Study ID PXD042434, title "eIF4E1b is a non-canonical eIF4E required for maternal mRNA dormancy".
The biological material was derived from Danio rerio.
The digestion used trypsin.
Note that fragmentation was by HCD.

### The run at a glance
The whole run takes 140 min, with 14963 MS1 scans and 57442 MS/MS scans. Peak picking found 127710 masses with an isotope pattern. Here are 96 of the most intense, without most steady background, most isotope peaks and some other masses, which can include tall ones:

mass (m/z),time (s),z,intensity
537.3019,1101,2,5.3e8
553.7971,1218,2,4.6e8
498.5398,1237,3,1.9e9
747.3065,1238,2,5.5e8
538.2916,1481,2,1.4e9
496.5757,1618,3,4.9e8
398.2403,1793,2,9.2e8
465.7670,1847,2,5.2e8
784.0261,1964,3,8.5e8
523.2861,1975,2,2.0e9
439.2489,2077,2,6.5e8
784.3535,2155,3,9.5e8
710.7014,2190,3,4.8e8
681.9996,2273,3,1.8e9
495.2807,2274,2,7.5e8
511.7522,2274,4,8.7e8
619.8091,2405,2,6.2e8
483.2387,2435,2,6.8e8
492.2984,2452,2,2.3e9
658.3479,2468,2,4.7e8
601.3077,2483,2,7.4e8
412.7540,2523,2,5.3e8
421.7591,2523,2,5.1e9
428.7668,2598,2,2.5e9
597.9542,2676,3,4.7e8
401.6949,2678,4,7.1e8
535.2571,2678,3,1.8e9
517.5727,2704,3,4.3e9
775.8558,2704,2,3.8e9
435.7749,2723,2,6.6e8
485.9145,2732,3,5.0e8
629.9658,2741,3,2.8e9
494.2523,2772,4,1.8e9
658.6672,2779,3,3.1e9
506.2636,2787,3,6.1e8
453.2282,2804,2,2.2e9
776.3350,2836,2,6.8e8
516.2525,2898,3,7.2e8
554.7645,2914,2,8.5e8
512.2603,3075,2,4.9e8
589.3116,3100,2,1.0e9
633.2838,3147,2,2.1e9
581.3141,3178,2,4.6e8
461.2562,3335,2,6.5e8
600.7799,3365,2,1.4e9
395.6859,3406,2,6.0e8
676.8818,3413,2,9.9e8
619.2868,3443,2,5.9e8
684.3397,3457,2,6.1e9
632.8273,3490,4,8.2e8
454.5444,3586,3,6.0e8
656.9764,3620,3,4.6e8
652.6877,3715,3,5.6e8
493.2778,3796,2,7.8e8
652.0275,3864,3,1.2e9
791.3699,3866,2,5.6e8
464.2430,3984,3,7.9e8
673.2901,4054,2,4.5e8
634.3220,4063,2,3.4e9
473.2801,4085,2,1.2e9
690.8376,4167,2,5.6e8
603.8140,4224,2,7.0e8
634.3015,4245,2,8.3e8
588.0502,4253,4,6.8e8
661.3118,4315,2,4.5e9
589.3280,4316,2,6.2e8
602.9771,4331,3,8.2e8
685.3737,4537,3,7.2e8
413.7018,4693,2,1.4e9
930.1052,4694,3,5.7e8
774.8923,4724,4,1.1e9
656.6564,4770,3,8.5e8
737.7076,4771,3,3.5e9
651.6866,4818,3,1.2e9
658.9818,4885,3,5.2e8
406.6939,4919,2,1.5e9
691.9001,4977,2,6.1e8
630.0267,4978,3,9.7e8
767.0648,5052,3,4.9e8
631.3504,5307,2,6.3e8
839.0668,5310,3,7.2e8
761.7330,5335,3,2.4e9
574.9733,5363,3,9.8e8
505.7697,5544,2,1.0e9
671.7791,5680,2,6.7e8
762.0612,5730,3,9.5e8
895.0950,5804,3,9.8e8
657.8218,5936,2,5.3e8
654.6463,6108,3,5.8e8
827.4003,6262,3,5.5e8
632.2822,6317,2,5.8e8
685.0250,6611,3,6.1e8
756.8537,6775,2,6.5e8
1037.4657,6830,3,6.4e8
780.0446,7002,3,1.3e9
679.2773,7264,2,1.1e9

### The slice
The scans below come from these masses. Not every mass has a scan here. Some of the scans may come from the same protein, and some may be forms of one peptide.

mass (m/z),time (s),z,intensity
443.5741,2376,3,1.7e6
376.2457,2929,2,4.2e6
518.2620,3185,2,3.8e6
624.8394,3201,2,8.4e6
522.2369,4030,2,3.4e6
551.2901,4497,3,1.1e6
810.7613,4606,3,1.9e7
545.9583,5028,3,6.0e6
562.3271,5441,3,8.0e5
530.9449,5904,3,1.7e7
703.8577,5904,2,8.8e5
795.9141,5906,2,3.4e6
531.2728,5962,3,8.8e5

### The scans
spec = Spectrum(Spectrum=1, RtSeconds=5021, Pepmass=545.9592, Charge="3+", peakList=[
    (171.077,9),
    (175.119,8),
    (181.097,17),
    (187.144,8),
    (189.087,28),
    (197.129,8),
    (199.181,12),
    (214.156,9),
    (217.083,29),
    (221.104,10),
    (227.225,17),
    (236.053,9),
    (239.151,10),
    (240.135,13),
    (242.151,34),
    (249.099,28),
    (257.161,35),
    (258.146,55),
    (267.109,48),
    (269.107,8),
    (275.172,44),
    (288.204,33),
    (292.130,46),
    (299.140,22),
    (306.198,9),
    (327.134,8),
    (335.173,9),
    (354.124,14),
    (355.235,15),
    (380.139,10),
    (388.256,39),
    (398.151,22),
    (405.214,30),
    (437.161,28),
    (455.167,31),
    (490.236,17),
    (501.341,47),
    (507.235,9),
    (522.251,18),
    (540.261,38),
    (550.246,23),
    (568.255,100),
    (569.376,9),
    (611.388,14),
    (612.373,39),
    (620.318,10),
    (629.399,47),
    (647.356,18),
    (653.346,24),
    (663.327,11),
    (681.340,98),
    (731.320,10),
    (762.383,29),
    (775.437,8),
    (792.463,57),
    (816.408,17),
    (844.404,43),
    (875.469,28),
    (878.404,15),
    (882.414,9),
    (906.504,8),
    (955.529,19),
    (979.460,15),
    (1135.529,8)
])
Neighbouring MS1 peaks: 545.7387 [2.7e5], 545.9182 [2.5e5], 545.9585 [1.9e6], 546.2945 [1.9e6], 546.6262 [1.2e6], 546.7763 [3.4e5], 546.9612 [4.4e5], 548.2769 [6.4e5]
Fragment assignments: 214.156 = internal-QL-CO; 242.151 = internal-QL; 249.099 = b2-H2O; 257.161 = y2-H2O; 258.146 = y2-NH3; 267.109 = b2; 269.107 = internal-HM; 275.172 = y2; 292.130 = internal-YQ; 299.140 = internal-YY-CO; 327.134 = internal-YY; 355.235 = internal-QLI; 380.139 = b3-H2O; 388.256 = y3; 398.151 = b3; 405.214 = internal-YQL; 437.161 = b4-H2O; 455.167 = b4; 501.341 = y4; 540.261 = a5; 550.246 = b5-H2O; 568.255 = b5; 612.373 = y5-NH3; 629.399 = y5; 653.346 = a6; 663.327 = b6-H2O; 681.340 = b6; 775.437 = y6-NH3; 792.463 = y6; 816.408 = a7; 844.404 = b7; 955.529 = y7; 1135.529 = b9
Candidate peptides:
#1 EHMGLLYYQLIQK (confidence 99%)

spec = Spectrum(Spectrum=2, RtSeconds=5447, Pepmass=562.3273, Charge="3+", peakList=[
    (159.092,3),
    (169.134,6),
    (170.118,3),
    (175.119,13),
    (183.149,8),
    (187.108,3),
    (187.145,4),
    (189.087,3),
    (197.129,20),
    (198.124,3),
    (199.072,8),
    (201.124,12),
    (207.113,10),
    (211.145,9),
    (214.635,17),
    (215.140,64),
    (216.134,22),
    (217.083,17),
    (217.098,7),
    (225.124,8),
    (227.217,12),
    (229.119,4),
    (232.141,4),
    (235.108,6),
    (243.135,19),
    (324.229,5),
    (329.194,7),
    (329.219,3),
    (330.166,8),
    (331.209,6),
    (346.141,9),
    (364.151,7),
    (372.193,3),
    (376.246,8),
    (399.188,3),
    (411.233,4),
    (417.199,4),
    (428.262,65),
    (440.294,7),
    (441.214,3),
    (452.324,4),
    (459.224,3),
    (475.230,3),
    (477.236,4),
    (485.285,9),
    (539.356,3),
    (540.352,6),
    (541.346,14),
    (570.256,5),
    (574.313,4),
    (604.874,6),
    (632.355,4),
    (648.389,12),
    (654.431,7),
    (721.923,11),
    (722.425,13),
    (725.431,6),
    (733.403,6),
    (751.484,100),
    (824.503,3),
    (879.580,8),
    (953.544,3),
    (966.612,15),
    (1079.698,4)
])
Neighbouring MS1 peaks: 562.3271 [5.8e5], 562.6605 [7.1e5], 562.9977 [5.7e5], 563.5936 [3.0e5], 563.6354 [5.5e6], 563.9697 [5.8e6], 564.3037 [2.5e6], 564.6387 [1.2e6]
Fragment assignments: 169.134 = internal-PV-CO; 175.119 = y1; 183.149 = internal-PL-CO; 189.087 = internal-SE-CO; 197.129 = internal-PV; 198.124 = internal-SK-H2O; 199.072 = internal-SE-H2O; 201.124 = internal-LS; 207.113 = internal-FS-CO; 211.145 = internal-PL; 214.635 = y4^2; 215.140 = a2; 216.134 = internal-SK; 217.083 = internal-SE; 217.098 = internal-FS-H2O; 225.124 = b2-H2O; 232.141 = y2; 235.108 = internal-FS; 243.135 = b2; 324.229 = internal-PLL; 329.219 = internal-LSK; 330.166 = internal-SEL; 331.209 = y3; 346.141 = internal-FSE-H2O; 364.151 = internal-FSE; 372.193 = b3-H2O; 376.246 = y7^2; 411.233 = y4-NH3; 417.199 = internal-SELS; 428.262 = y4; 440.294 = y8^2; 452.324 = internal-KPLL; 459.224 = b4-H2O; 477.236 = b4; 540.352 = y10^2; 541.346 = y5; 604.874 = y11^2; 648.389 = y12^2; 654.431 = y6; 721.923 = y13^2; 722.425 = y13^2 M+1; 751.484 = y7; 879.580 = y8; 966.612 = y9; 1079.698 = y10
Candidate peptides:
#1 ELFSELSKPLLPVGR (confidence 99%)

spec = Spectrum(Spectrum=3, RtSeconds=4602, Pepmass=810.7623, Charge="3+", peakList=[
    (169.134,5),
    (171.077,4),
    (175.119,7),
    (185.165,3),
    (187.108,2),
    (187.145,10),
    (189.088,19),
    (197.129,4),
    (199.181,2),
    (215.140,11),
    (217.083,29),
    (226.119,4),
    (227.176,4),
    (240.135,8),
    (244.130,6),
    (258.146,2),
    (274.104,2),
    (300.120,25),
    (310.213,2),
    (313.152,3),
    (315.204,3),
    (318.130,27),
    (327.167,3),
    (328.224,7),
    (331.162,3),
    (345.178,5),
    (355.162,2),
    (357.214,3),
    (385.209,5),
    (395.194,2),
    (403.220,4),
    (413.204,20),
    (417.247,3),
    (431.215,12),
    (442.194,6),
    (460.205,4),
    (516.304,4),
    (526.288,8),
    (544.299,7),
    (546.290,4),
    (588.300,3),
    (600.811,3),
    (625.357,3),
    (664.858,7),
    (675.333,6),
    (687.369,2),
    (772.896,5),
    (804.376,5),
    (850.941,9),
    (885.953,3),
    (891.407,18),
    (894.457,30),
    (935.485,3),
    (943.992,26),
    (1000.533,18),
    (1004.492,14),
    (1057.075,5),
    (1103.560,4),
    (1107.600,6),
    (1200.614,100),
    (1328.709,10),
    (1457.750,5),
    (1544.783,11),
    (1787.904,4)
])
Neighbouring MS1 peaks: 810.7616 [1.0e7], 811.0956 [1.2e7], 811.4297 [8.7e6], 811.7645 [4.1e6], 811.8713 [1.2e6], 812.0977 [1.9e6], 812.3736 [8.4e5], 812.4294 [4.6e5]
Fragment assignments: 169.134 = internal-PV-CO; 175.119 = y1; 187.108 = internal-VS; 187.145 = internal-TL-CO; 189.088 = a2; 197.129 = internal-PV; 199.181 = internal-LL-CO; 215.140 = internal-TL; 217.083 = b2; 226.119 = internal-VSG-H2O; 227.176 = internal-LL; 240.135 = internal-EK-H2O; 244.130 = internal-VSG; 258.146 = internal-EK; 300.120 = b3-H2O; 310.213 = internal-PVL; 318.130 = b3; 327.167 = internal-SEK-H2O; 328.224 = internal-TLL; 331.162 = internal-SGVS; 345.178 = internal-SEK; 357.214 = internal-LVSG; 403.220 = a4; 413.204 = b4-H2O; 417.247 = y3; 431.215 = b4; 516.304 = a5; 526.288 = b5-H2O; 544.299 = b5; 546.290 = y4; 600.811 = y10^2; 625.357 = b6-H2O; 664.858 = y11^2; 675.333 = y5; 772.896 = y13^2; 804.376 = y6; 850.941 = y15^2; 891.407 = y7; 894.457 = y16^2; 935.485 = y17-NH3^2; 943.992 = y17^2; 1000.533 = y18^2; 1004.492 = y8; 1057.075 = y19^2; 1103.560 = y9; 1107.600 = y20^2; 1200.614 = y10; 1328.709 = y11; 1457.750 = y12; 1544.783 = y13; 1787.904 = y16
Candidate peptides:
#1 SETLLVSGVSEKPVLSEEEIER (confidence 99%)

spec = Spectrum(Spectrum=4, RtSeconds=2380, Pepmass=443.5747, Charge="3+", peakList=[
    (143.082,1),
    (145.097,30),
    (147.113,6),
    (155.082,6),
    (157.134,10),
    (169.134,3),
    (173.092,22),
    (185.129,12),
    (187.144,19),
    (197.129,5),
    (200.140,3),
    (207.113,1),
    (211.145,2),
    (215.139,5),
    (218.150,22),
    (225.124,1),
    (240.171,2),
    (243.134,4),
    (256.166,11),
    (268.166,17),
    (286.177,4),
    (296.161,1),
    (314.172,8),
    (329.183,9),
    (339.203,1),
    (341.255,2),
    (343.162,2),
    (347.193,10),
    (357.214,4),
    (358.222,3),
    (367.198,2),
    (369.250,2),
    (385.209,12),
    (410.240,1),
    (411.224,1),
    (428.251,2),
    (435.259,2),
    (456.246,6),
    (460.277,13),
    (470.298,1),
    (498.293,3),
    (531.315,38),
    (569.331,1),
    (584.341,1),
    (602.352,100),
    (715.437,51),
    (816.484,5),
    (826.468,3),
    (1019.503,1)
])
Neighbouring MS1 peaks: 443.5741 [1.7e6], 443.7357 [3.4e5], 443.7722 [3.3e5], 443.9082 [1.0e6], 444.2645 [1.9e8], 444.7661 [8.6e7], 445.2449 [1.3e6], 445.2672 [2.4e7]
Fragment assignments: 147.113 = y1; 215.139 = a2; 225.124 = b2-H2O; 243.134 = b2; 286.177 = a3; 296.161 = b3-H2O; 314.172 = b3; 357.214 = a4; 367.198 = b4-H2O; 385.209 = b4; 470.298 = a5; 498.293 = b5
Candidate peptides:
#1 ELAALDAQLEQK (confidence 35%)
#2 PVLSEEEIERK (confidence 15%)

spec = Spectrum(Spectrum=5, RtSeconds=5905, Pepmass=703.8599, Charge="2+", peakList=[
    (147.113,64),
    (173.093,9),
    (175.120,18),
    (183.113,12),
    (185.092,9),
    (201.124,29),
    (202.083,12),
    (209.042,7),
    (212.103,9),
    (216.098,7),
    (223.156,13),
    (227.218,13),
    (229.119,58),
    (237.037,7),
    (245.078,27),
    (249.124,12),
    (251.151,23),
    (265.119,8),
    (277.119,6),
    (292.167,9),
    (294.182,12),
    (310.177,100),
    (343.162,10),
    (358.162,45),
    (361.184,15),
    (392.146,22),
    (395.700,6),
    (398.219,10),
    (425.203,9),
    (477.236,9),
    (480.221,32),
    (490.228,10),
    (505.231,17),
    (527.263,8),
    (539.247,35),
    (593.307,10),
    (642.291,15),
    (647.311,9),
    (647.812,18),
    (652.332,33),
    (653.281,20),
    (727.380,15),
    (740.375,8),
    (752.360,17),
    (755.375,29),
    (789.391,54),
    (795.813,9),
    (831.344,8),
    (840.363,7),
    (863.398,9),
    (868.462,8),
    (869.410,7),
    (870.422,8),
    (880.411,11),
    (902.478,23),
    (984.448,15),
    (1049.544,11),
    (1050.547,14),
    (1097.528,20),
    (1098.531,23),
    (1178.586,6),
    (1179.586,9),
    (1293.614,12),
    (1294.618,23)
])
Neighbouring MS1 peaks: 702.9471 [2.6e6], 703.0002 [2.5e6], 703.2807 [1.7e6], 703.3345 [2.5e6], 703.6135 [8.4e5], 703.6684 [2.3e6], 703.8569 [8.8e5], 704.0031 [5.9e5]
Fragment assignments: 147.113 = y1; 201.124 = a2; 223.156 = internal-LH-CO; 229.119 = b2; 245.078 = internal-DE; 249.124 = internal-EF-CO; 251.151 = internal-LH; 277.119 = internal-EF; 292.167 = y2-H2O; 310.177 = y2; 343.162 = internal-IND; 358.162 = b3; 392.146 = internal-DEF; 398.219 = internal-FLH; 425.203 = y3; 477.236 = a4; 480.221 = internal-HIND; 505.231 = b4; 527.263 = internal-EFLH; 539.247 = y4; 647.311 = y10^2; 652.332 = y5; 727.380 = a6; 755.375 = b6; 789.391 = y6; 868.462 = b7; 902.478 = y7; 1049.544 = y8; 1050.547 = y8 M+1; 1097.528 = b9; 1098.531 = b9 M+1; 1178.586 = y9; 1179.586 = y9 M+1; 1293.614 = y10
Candidate peptides:
#1 IDEFLHINDYK (confidence 90%)

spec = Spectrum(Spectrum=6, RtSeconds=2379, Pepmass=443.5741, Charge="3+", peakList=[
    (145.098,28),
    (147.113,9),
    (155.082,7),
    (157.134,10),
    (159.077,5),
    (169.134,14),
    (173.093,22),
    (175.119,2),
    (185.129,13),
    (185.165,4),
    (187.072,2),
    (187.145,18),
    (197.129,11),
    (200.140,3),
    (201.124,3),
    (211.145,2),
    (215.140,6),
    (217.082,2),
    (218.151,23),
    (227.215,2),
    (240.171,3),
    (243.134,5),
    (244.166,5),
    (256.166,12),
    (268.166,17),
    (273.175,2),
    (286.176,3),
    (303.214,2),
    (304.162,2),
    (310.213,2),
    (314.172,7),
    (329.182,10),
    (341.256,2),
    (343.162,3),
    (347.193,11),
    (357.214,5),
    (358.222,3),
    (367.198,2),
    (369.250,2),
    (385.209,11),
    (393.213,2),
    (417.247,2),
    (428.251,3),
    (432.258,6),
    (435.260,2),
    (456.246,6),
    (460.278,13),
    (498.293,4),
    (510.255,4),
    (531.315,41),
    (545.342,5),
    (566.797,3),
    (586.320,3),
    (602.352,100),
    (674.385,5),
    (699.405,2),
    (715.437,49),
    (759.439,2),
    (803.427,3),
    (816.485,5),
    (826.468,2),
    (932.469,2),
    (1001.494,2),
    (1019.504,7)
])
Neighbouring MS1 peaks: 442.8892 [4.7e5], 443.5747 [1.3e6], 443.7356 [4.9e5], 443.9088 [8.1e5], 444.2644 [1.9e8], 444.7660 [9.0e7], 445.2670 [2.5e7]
Fragment assignments: 147.113 = y1; 169.134 = a2; 197.129 = b2; 273.175 = y4^2; 303.214 = y2; 310.213 = b3; 329.182 = y5-NH3^2; 393.213 = y6-H2O^2; 432.258 = y3; 510.255 = y8^2; 545.342 = y4; 566.797 = y9^2; 674.385 = y5; 803.427 = y6; 932.469 = y7; 1001.494 = y8-H2O; 1019.504 = y8
Candidate peptides:
#1 PVLSEEEIERK (confidence 99%)

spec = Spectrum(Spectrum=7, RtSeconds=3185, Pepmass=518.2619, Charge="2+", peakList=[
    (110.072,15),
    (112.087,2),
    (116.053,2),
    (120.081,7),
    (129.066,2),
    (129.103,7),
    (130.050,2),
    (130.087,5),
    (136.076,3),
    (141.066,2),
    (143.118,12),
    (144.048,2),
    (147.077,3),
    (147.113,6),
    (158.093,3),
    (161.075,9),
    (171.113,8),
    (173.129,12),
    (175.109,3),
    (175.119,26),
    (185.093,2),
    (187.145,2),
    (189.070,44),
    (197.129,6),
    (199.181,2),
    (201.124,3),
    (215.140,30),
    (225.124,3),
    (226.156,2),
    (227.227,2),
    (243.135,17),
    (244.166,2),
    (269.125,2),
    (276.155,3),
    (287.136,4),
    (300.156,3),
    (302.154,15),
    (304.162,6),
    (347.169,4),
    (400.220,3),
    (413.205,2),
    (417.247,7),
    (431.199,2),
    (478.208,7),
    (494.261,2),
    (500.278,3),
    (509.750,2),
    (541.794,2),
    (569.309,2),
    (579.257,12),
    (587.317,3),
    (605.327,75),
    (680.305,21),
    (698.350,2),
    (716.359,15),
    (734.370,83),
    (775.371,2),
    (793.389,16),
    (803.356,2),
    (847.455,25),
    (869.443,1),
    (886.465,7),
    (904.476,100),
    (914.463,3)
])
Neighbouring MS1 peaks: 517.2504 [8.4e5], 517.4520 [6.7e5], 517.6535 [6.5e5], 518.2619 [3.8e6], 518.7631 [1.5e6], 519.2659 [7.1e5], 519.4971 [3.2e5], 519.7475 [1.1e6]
Fragment assignments: 112.087 = imm. R-NH3; 143.118 = internal-GL-CO; 158.093 = y1-NH3; 161.075 = a2; 171.113 = internal-GL; 175.119 = y1; 187.145 = internal-TL-CO; 189.070 = b2; 197.129 = internal-TL-H2O; 215.140 = internal-TL; 225.124 = internal-LE-H2O; 243.135 = internal-LE; 287.136 = y2-NH3; 300.156 = internal-GLE; 302.154 = b3; 304.162 = y2; 400.220 = y3-NH3; 417.247 = y3; 431.199 = b4; 509.750 = precursor-NH3^2; 587.317 = y5-H2O; 605.327 = y5; 716.359 = y6-H2O; 734.370 = y6; 847.455 = y7; 886.465 = y8-H2O; 904.476 = y8
Candidate peptides:
#1 MGLESTLER (confidence 99%)

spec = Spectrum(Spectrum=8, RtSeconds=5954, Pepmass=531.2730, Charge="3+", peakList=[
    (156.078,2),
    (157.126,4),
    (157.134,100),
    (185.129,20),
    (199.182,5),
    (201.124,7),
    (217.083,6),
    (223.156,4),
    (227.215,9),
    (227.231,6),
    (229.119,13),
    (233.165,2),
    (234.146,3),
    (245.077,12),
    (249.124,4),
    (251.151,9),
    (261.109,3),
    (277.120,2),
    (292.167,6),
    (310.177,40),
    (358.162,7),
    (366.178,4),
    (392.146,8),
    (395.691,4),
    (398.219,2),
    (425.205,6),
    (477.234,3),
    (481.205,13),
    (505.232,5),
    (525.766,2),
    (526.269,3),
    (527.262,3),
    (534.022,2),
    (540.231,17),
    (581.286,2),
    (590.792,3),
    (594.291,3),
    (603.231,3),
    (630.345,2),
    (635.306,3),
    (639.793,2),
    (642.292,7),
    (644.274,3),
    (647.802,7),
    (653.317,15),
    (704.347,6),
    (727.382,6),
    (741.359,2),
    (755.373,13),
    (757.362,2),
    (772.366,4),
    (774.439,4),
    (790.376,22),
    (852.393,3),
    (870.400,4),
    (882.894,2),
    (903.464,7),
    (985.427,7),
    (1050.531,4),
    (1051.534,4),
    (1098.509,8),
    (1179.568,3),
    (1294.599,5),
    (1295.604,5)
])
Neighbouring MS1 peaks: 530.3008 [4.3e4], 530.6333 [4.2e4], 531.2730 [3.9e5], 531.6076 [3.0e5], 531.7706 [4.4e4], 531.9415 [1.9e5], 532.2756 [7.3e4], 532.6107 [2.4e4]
Fragment assignments: 157.134 = a2; 185.129 = b2; 201.124 = internal-ID-CO; 217.083 = internal-DE-CO; 223.156 = internal-LH-CO; 229.119 = internal-ID; 245.077 = internal-DE; 249.124 = internal-EF-CO; 251.151 = internal-LH; 277.120 = internal-EF; 292.167 = y2-H2O; 310.177 = y2; 358.162 = internal-IDE; 366.178 = internal-HIN[Deamidated]; 392.146 = internal-DEF; 395.691 = y6^2; 398.219 = internal-FLH; 425.205 = y3; 481.205 = internal-HIN[Deamidated]D; 505.232 = internal-IDEF; 525.766 = y8^2; 527.262 = internal-EFLH; 540.231 = y4; 581.286 = y9-H2O^2; 635.306 = y5-H2O; 647.802 = y10^2; 653.317 = y5; 704.347 = y11^2; 772.366 = y6-H2O; 790.376 = y6; 903.464 = y7; 1050.531 = y8; 1051.534 = y8 M+1; 1179.568 = y9; 1294.599 = y10; 1295.604 = y10 M+1
Candidate peptides:
#1 AIIDEFLHIN[Deamidated]DYK (confidence 99%)

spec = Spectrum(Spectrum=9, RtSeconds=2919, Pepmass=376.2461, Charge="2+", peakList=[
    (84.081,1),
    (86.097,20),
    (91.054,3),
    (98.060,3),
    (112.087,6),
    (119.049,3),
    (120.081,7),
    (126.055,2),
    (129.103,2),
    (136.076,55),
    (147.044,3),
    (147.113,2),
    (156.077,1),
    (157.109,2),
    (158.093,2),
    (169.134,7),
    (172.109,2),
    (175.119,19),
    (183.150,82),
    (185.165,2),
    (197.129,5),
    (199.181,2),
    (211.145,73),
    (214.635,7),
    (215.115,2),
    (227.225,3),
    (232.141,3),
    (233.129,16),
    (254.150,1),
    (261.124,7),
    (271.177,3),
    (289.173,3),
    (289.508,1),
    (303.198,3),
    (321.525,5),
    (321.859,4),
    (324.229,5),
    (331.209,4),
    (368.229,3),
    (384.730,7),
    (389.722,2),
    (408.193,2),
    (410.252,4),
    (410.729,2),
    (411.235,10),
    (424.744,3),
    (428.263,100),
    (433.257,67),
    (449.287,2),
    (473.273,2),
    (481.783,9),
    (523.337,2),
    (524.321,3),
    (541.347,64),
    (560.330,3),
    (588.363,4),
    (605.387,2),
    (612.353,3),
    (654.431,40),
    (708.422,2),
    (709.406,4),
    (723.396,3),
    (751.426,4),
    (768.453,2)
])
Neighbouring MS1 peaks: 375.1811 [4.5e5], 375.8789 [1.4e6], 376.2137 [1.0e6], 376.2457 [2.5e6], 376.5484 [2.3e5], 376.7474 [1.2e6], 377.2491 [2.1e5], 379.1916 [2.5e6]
Compared with scan 2, the neutral mass is about 933.48 Da lighter. The peaks in common include that scan's y1, y2, y3, y4, y4^2, y5 and y6.
Fragment assignments: 86.097 = imm. L/I; 112.087 = imm. R-NH3; 157.109 = y1-H2O; 158.093 = y1-NH3; 169.134 = internal-PV-CO; 175.119 = y1; 183.150 = a2; 197.129 = internal-PV; 211.145 = b2; 214.635 = y4^2; 215.115 = y2-NH3; 232.141 = y2; 254.150 = internal-PVG; 271.177 = y5^2; 324.229 = b3; 331.209 = y3; 410.252 = y4-H2O; 411.235 = y4-NH3; 428.263 = y4; 524.321 = y5-NH3; 541.347 = y5; 654.431 = y6
Candidate peptides:
#1 PLLPVGR (confidence 99%)

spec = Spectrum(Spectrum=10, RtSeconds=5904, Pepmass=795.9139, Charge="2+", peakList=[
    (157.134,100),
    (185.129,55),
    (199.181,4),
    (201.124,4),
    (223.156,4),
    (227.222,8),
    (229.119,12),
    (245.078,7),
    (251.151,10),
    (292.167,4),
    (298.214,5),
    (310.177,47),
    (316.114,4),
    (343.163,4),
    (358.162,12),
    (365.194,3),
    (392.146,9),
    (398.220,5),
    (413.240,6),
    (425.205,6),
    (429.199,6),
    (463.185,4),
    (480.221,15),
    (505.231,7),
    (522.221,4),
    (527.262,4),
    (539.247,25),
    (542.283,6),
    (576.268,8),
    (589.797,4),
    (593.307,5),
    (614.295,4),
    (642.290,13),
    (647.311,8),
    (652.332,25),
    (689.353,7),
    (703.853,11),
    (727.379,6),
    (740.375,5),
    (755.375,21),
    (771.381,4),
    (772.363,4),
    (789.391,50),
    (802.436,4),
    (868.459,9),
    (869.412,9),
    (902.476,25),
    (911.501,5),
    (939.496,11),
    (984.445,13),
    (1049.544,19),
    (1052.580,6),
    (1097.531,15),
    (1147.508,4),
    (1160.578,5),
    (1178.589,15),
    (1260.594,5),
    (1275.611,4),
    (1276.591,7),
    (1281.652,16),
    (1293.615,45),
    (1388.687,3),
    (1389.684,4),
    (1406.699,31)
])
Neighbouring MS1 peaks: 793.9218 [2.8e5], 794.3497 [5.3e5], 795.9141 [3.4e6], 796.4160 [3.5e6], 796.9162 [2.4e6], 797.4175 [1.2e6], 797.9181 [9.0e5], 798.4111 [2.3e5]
Relative to scan 8, this peptide measures about 0.98 Da lighter. Shared peaks include scan 8's b2, y2 and y3. Moved by the same mass: that scan's y4 to 539.247, y5 to 652.332, y6 to 789.391, y7 to 902.476, y8 to 1049.544.
Fragment assignments: 157.134 = a2; 185.129 = b2; 201.124 = internal-ID-CO; 223.156 = internal-LH-CO; 229.119 = internal-ID; 245.078 = internal-DE; 251.151 = internal-LH; 292.167 = y2-H2O; 298.214 = b3; 310.177 = y2; 343.163 = internal-IND; 358.162 = internal-IDE; 365.194 = internal-HIN; 392.146 = internal-DEF; 398.220 = internal-FLH; 413.240 = b4; 425.205 = y3; 480.221 = internal-HIND; 505.231 = internal-IDEF; 522.221 = y4-NH3; 527.262 = internal-EFLH; 539.247 = y4; 542.283 = b5; 589.797 = y9^2; 647.311 = y10^2; 652.332 = y5; 689.353 = b6; 703.853 = y11^2; 771.381 = y6-H2O; 772.363 = y6-NH3; 789.391 = y6; 802.436 = b7; 902.476 = y7; 911.501 = a8; 939.496 = b8; 1049.544 = y8; 1052.580 = b9; 1160.578 = y9-H2O; 1178.589 = y9; 1275.611 = y10-H2O; 1276.591 = y10-NH3; 1281.652 = b11; 1293.615 = y10; 1388.687 = y11-H2O; 1389.684 = y11-NH3; 1406.699 = y11
Candidate peptides:
#1 AIIDEFLHINDYK (confidence 99%)

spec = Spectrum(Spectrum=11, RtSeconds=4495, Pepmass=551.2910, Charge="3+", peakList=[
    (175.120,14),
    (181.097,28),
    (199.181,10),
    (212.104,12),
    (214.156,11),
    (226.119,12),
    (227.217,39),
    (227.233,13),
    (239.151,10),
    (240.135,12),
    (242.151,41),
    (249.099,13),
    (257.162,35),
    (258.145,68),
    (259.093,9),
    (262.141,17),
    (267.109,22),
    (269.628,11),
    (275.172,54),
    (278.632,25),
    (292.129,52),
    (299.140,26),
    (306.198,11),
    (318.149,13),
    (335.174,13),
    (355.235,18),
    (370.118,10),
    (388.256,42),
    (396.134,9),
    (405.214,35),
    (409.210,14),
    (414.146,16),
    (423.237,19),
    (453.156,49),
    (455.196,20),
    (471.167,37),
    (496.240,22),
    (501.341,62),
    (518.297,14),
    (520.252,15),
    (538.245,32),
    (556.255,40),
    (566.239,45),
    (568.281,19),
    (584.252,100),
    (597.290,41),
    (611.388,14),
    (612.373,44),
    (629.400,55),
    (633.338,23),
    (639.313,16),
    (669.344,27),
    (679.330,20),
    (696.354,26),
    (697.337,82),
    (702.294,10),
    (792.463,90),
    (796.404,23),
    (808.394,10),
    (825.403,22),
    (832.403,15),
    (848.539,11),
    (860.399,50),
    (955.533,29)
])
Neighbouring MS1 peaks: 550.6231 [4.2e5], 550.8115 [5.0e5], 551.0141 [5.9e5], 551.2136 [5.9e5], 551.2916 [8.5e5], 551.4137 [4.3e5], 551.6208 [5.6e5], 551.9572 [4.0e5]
Relative to scan 1, the neutral mass is about 16.00 Da heavier. Recurring here: scan 1's b2, y2, y3, y4, y5, y6 and y7. Moved by the same mass: scan 1's b3 to 414.146, b4 to 471.167, b5 to 584.252, b6 to 697.337, b7 to 860.399.
Fragment assignments: 214.156 = internal-QL-CO; 242.151 = internal-QL; 249.099 = b2-H2O; 257.162 = y2-H2O; 258.145 = y2-NH3; 267.109 = b2; 275.172 = y2; 292.129 = internal-YQ; 318.149 = internal-M[Oxidation]GL; 355.235 = internal-QLI; 388.256 = y3; 396.134 = b3-H2O; 405.214 = internal-YQL; 414.146 = b3; 453.156 = b4-H2O; 455.196 = internal-YYQ; 471.167 = b4; 501.341 = y4; 518.297 = internal-YQLI; 520.252 = b5-CH4SO; 556.255 = a5; 566.239 = b5-H2O; 568.281 = internal-LYYQ; 584.252 = b5; 612.373 = y5-NH3; 629.400 = y5; 633.338 = b6-CH4SO; 669.344 = a6; 679.330 = b6-H2O; 697.337 = b6; 792.463 = y6; 796.404 = b7-CH4SO; 832.403 = a7; 860.399 = b7; 955.533 = y7
Candidate peptides:
#1 EHM[Oxidation]GLLYYQLIQK (confidence 99%)

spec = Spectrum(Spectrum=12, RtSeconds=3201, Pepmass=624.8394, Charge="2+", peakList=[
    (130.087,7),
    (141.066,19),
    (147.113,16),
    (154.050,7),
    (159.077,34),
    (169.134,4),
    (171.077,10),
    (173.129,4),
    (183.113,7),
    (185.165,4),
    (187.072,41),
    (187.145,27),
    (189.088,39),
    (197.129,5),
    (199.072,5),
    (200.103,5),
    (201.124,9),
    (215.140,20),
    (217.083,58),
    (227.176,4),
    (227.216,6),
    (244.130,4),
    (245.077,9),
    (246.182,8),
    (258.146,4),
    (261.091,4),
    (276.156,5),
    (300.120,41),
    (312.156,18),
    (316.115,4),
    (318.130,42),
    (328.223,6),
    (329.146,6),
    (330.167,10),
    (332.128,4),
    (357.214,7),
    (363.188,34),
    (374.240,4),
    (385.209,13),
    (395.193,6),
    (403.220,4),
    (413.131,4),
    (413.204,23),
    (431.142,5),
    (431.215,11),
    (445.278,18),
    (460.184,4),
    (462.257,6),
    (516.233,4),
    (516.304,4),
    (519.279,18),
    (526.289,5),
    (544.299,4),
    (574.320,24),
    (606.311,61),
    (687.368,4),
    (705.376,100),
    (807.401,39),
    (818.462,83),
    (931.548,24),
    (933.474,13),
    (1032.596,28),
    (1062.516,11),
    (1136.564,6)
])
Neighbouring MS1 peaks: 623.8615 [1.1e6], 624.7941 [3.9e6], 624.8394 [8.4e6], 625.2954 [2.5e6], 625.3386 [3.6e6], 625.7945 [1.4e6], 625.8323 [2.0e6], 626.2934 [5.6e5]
Compared with scan 3, this peptide measures about 1181.60 Da lighter. Recurring here: scan 3's b2, b3, b4 and b5. Moved by the same mass: scan 3's y11 to 147.113 (y1 here), y12 to 276.156 (y2 here), y13 to 363.188 (y3 here), y16 to 606.311 (y6 here).
Fragment assignments: 130.087 = y1-NH3; 147.113 = y1; 187.145 = internal-TL-CO; 189.088 = a2; 197.129 = internal-TL-H2O; 199.072 = b2-H2O; 215.140 = internal-TL; 217.083 = b2; 227.176 = internal-LL; 244.130 = internal-VSG; 258.146 = y2-H2O; 276.156 = y2; 300.120 = b3-H2O; 318.130 = b3; 328.223 = internal-TLL; 357.214 = internal-LVSG; 363.188 = y3; 403.220 = a4; 413.204 = b4-H2O; 431.215 = b4; 462.257 = y4; 516.304 = a5; 519.279 = y5; 526.289 = b5-H2O; 544.299 = b5; 606.311 = y6; 687.368 = y7-H2O; 705.376 = y7; 818.462 = y8; 931.548 = y9; 1032.596 = y10
Candidate peptides:
#1 SETLLVSGVSEK (confidence 99%)

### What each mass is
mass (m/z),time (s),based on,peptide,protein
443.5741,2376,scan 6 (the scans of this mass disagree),PVLSEEEIERK,eif4g3a
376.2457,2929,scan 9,PLLPVGR,eif4g3a
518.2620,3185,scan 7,MGLESTLER,eif4g3a
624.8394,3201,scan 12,SETLLVSGVSEK,eif4g3a
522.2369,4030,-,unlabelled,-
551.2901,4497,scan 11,EHM[Oxidation]GLLYYQLIQK,eif4g3a
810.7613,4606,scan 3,SETLLVSGVSEKPVLSEEEIER,eif4g3a
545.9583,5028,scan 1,EHMGLLYYQLIQK,eif4g3a
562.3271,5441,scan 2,ELFSELSKPLLPVGR,eif4g3a
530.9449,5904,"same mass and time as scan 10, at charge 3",AIIDEFLHINDYK,eif4g3a
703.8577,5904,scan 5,IDEFLHINDYK,eif4g3a
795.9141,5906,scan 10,AIIDEFLHINDYK,eif4g3a
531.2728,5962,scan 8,AIIDEFLHIN[Deamidated]DYK,eif4g3a

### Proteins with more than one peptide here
- Scans 1, 2, 3, 5, 6, 7, 8, 9, 10, 11 and 12: 9 peptides of Eukaryotic translation initiation factor 4 gamma, 3a (eif4g3a, A0A140LGN9). These scans cover residues 1329-1351, 1354-1366, 1387-1395, 1401-1413 and 1463-1477 of its 1711 residues.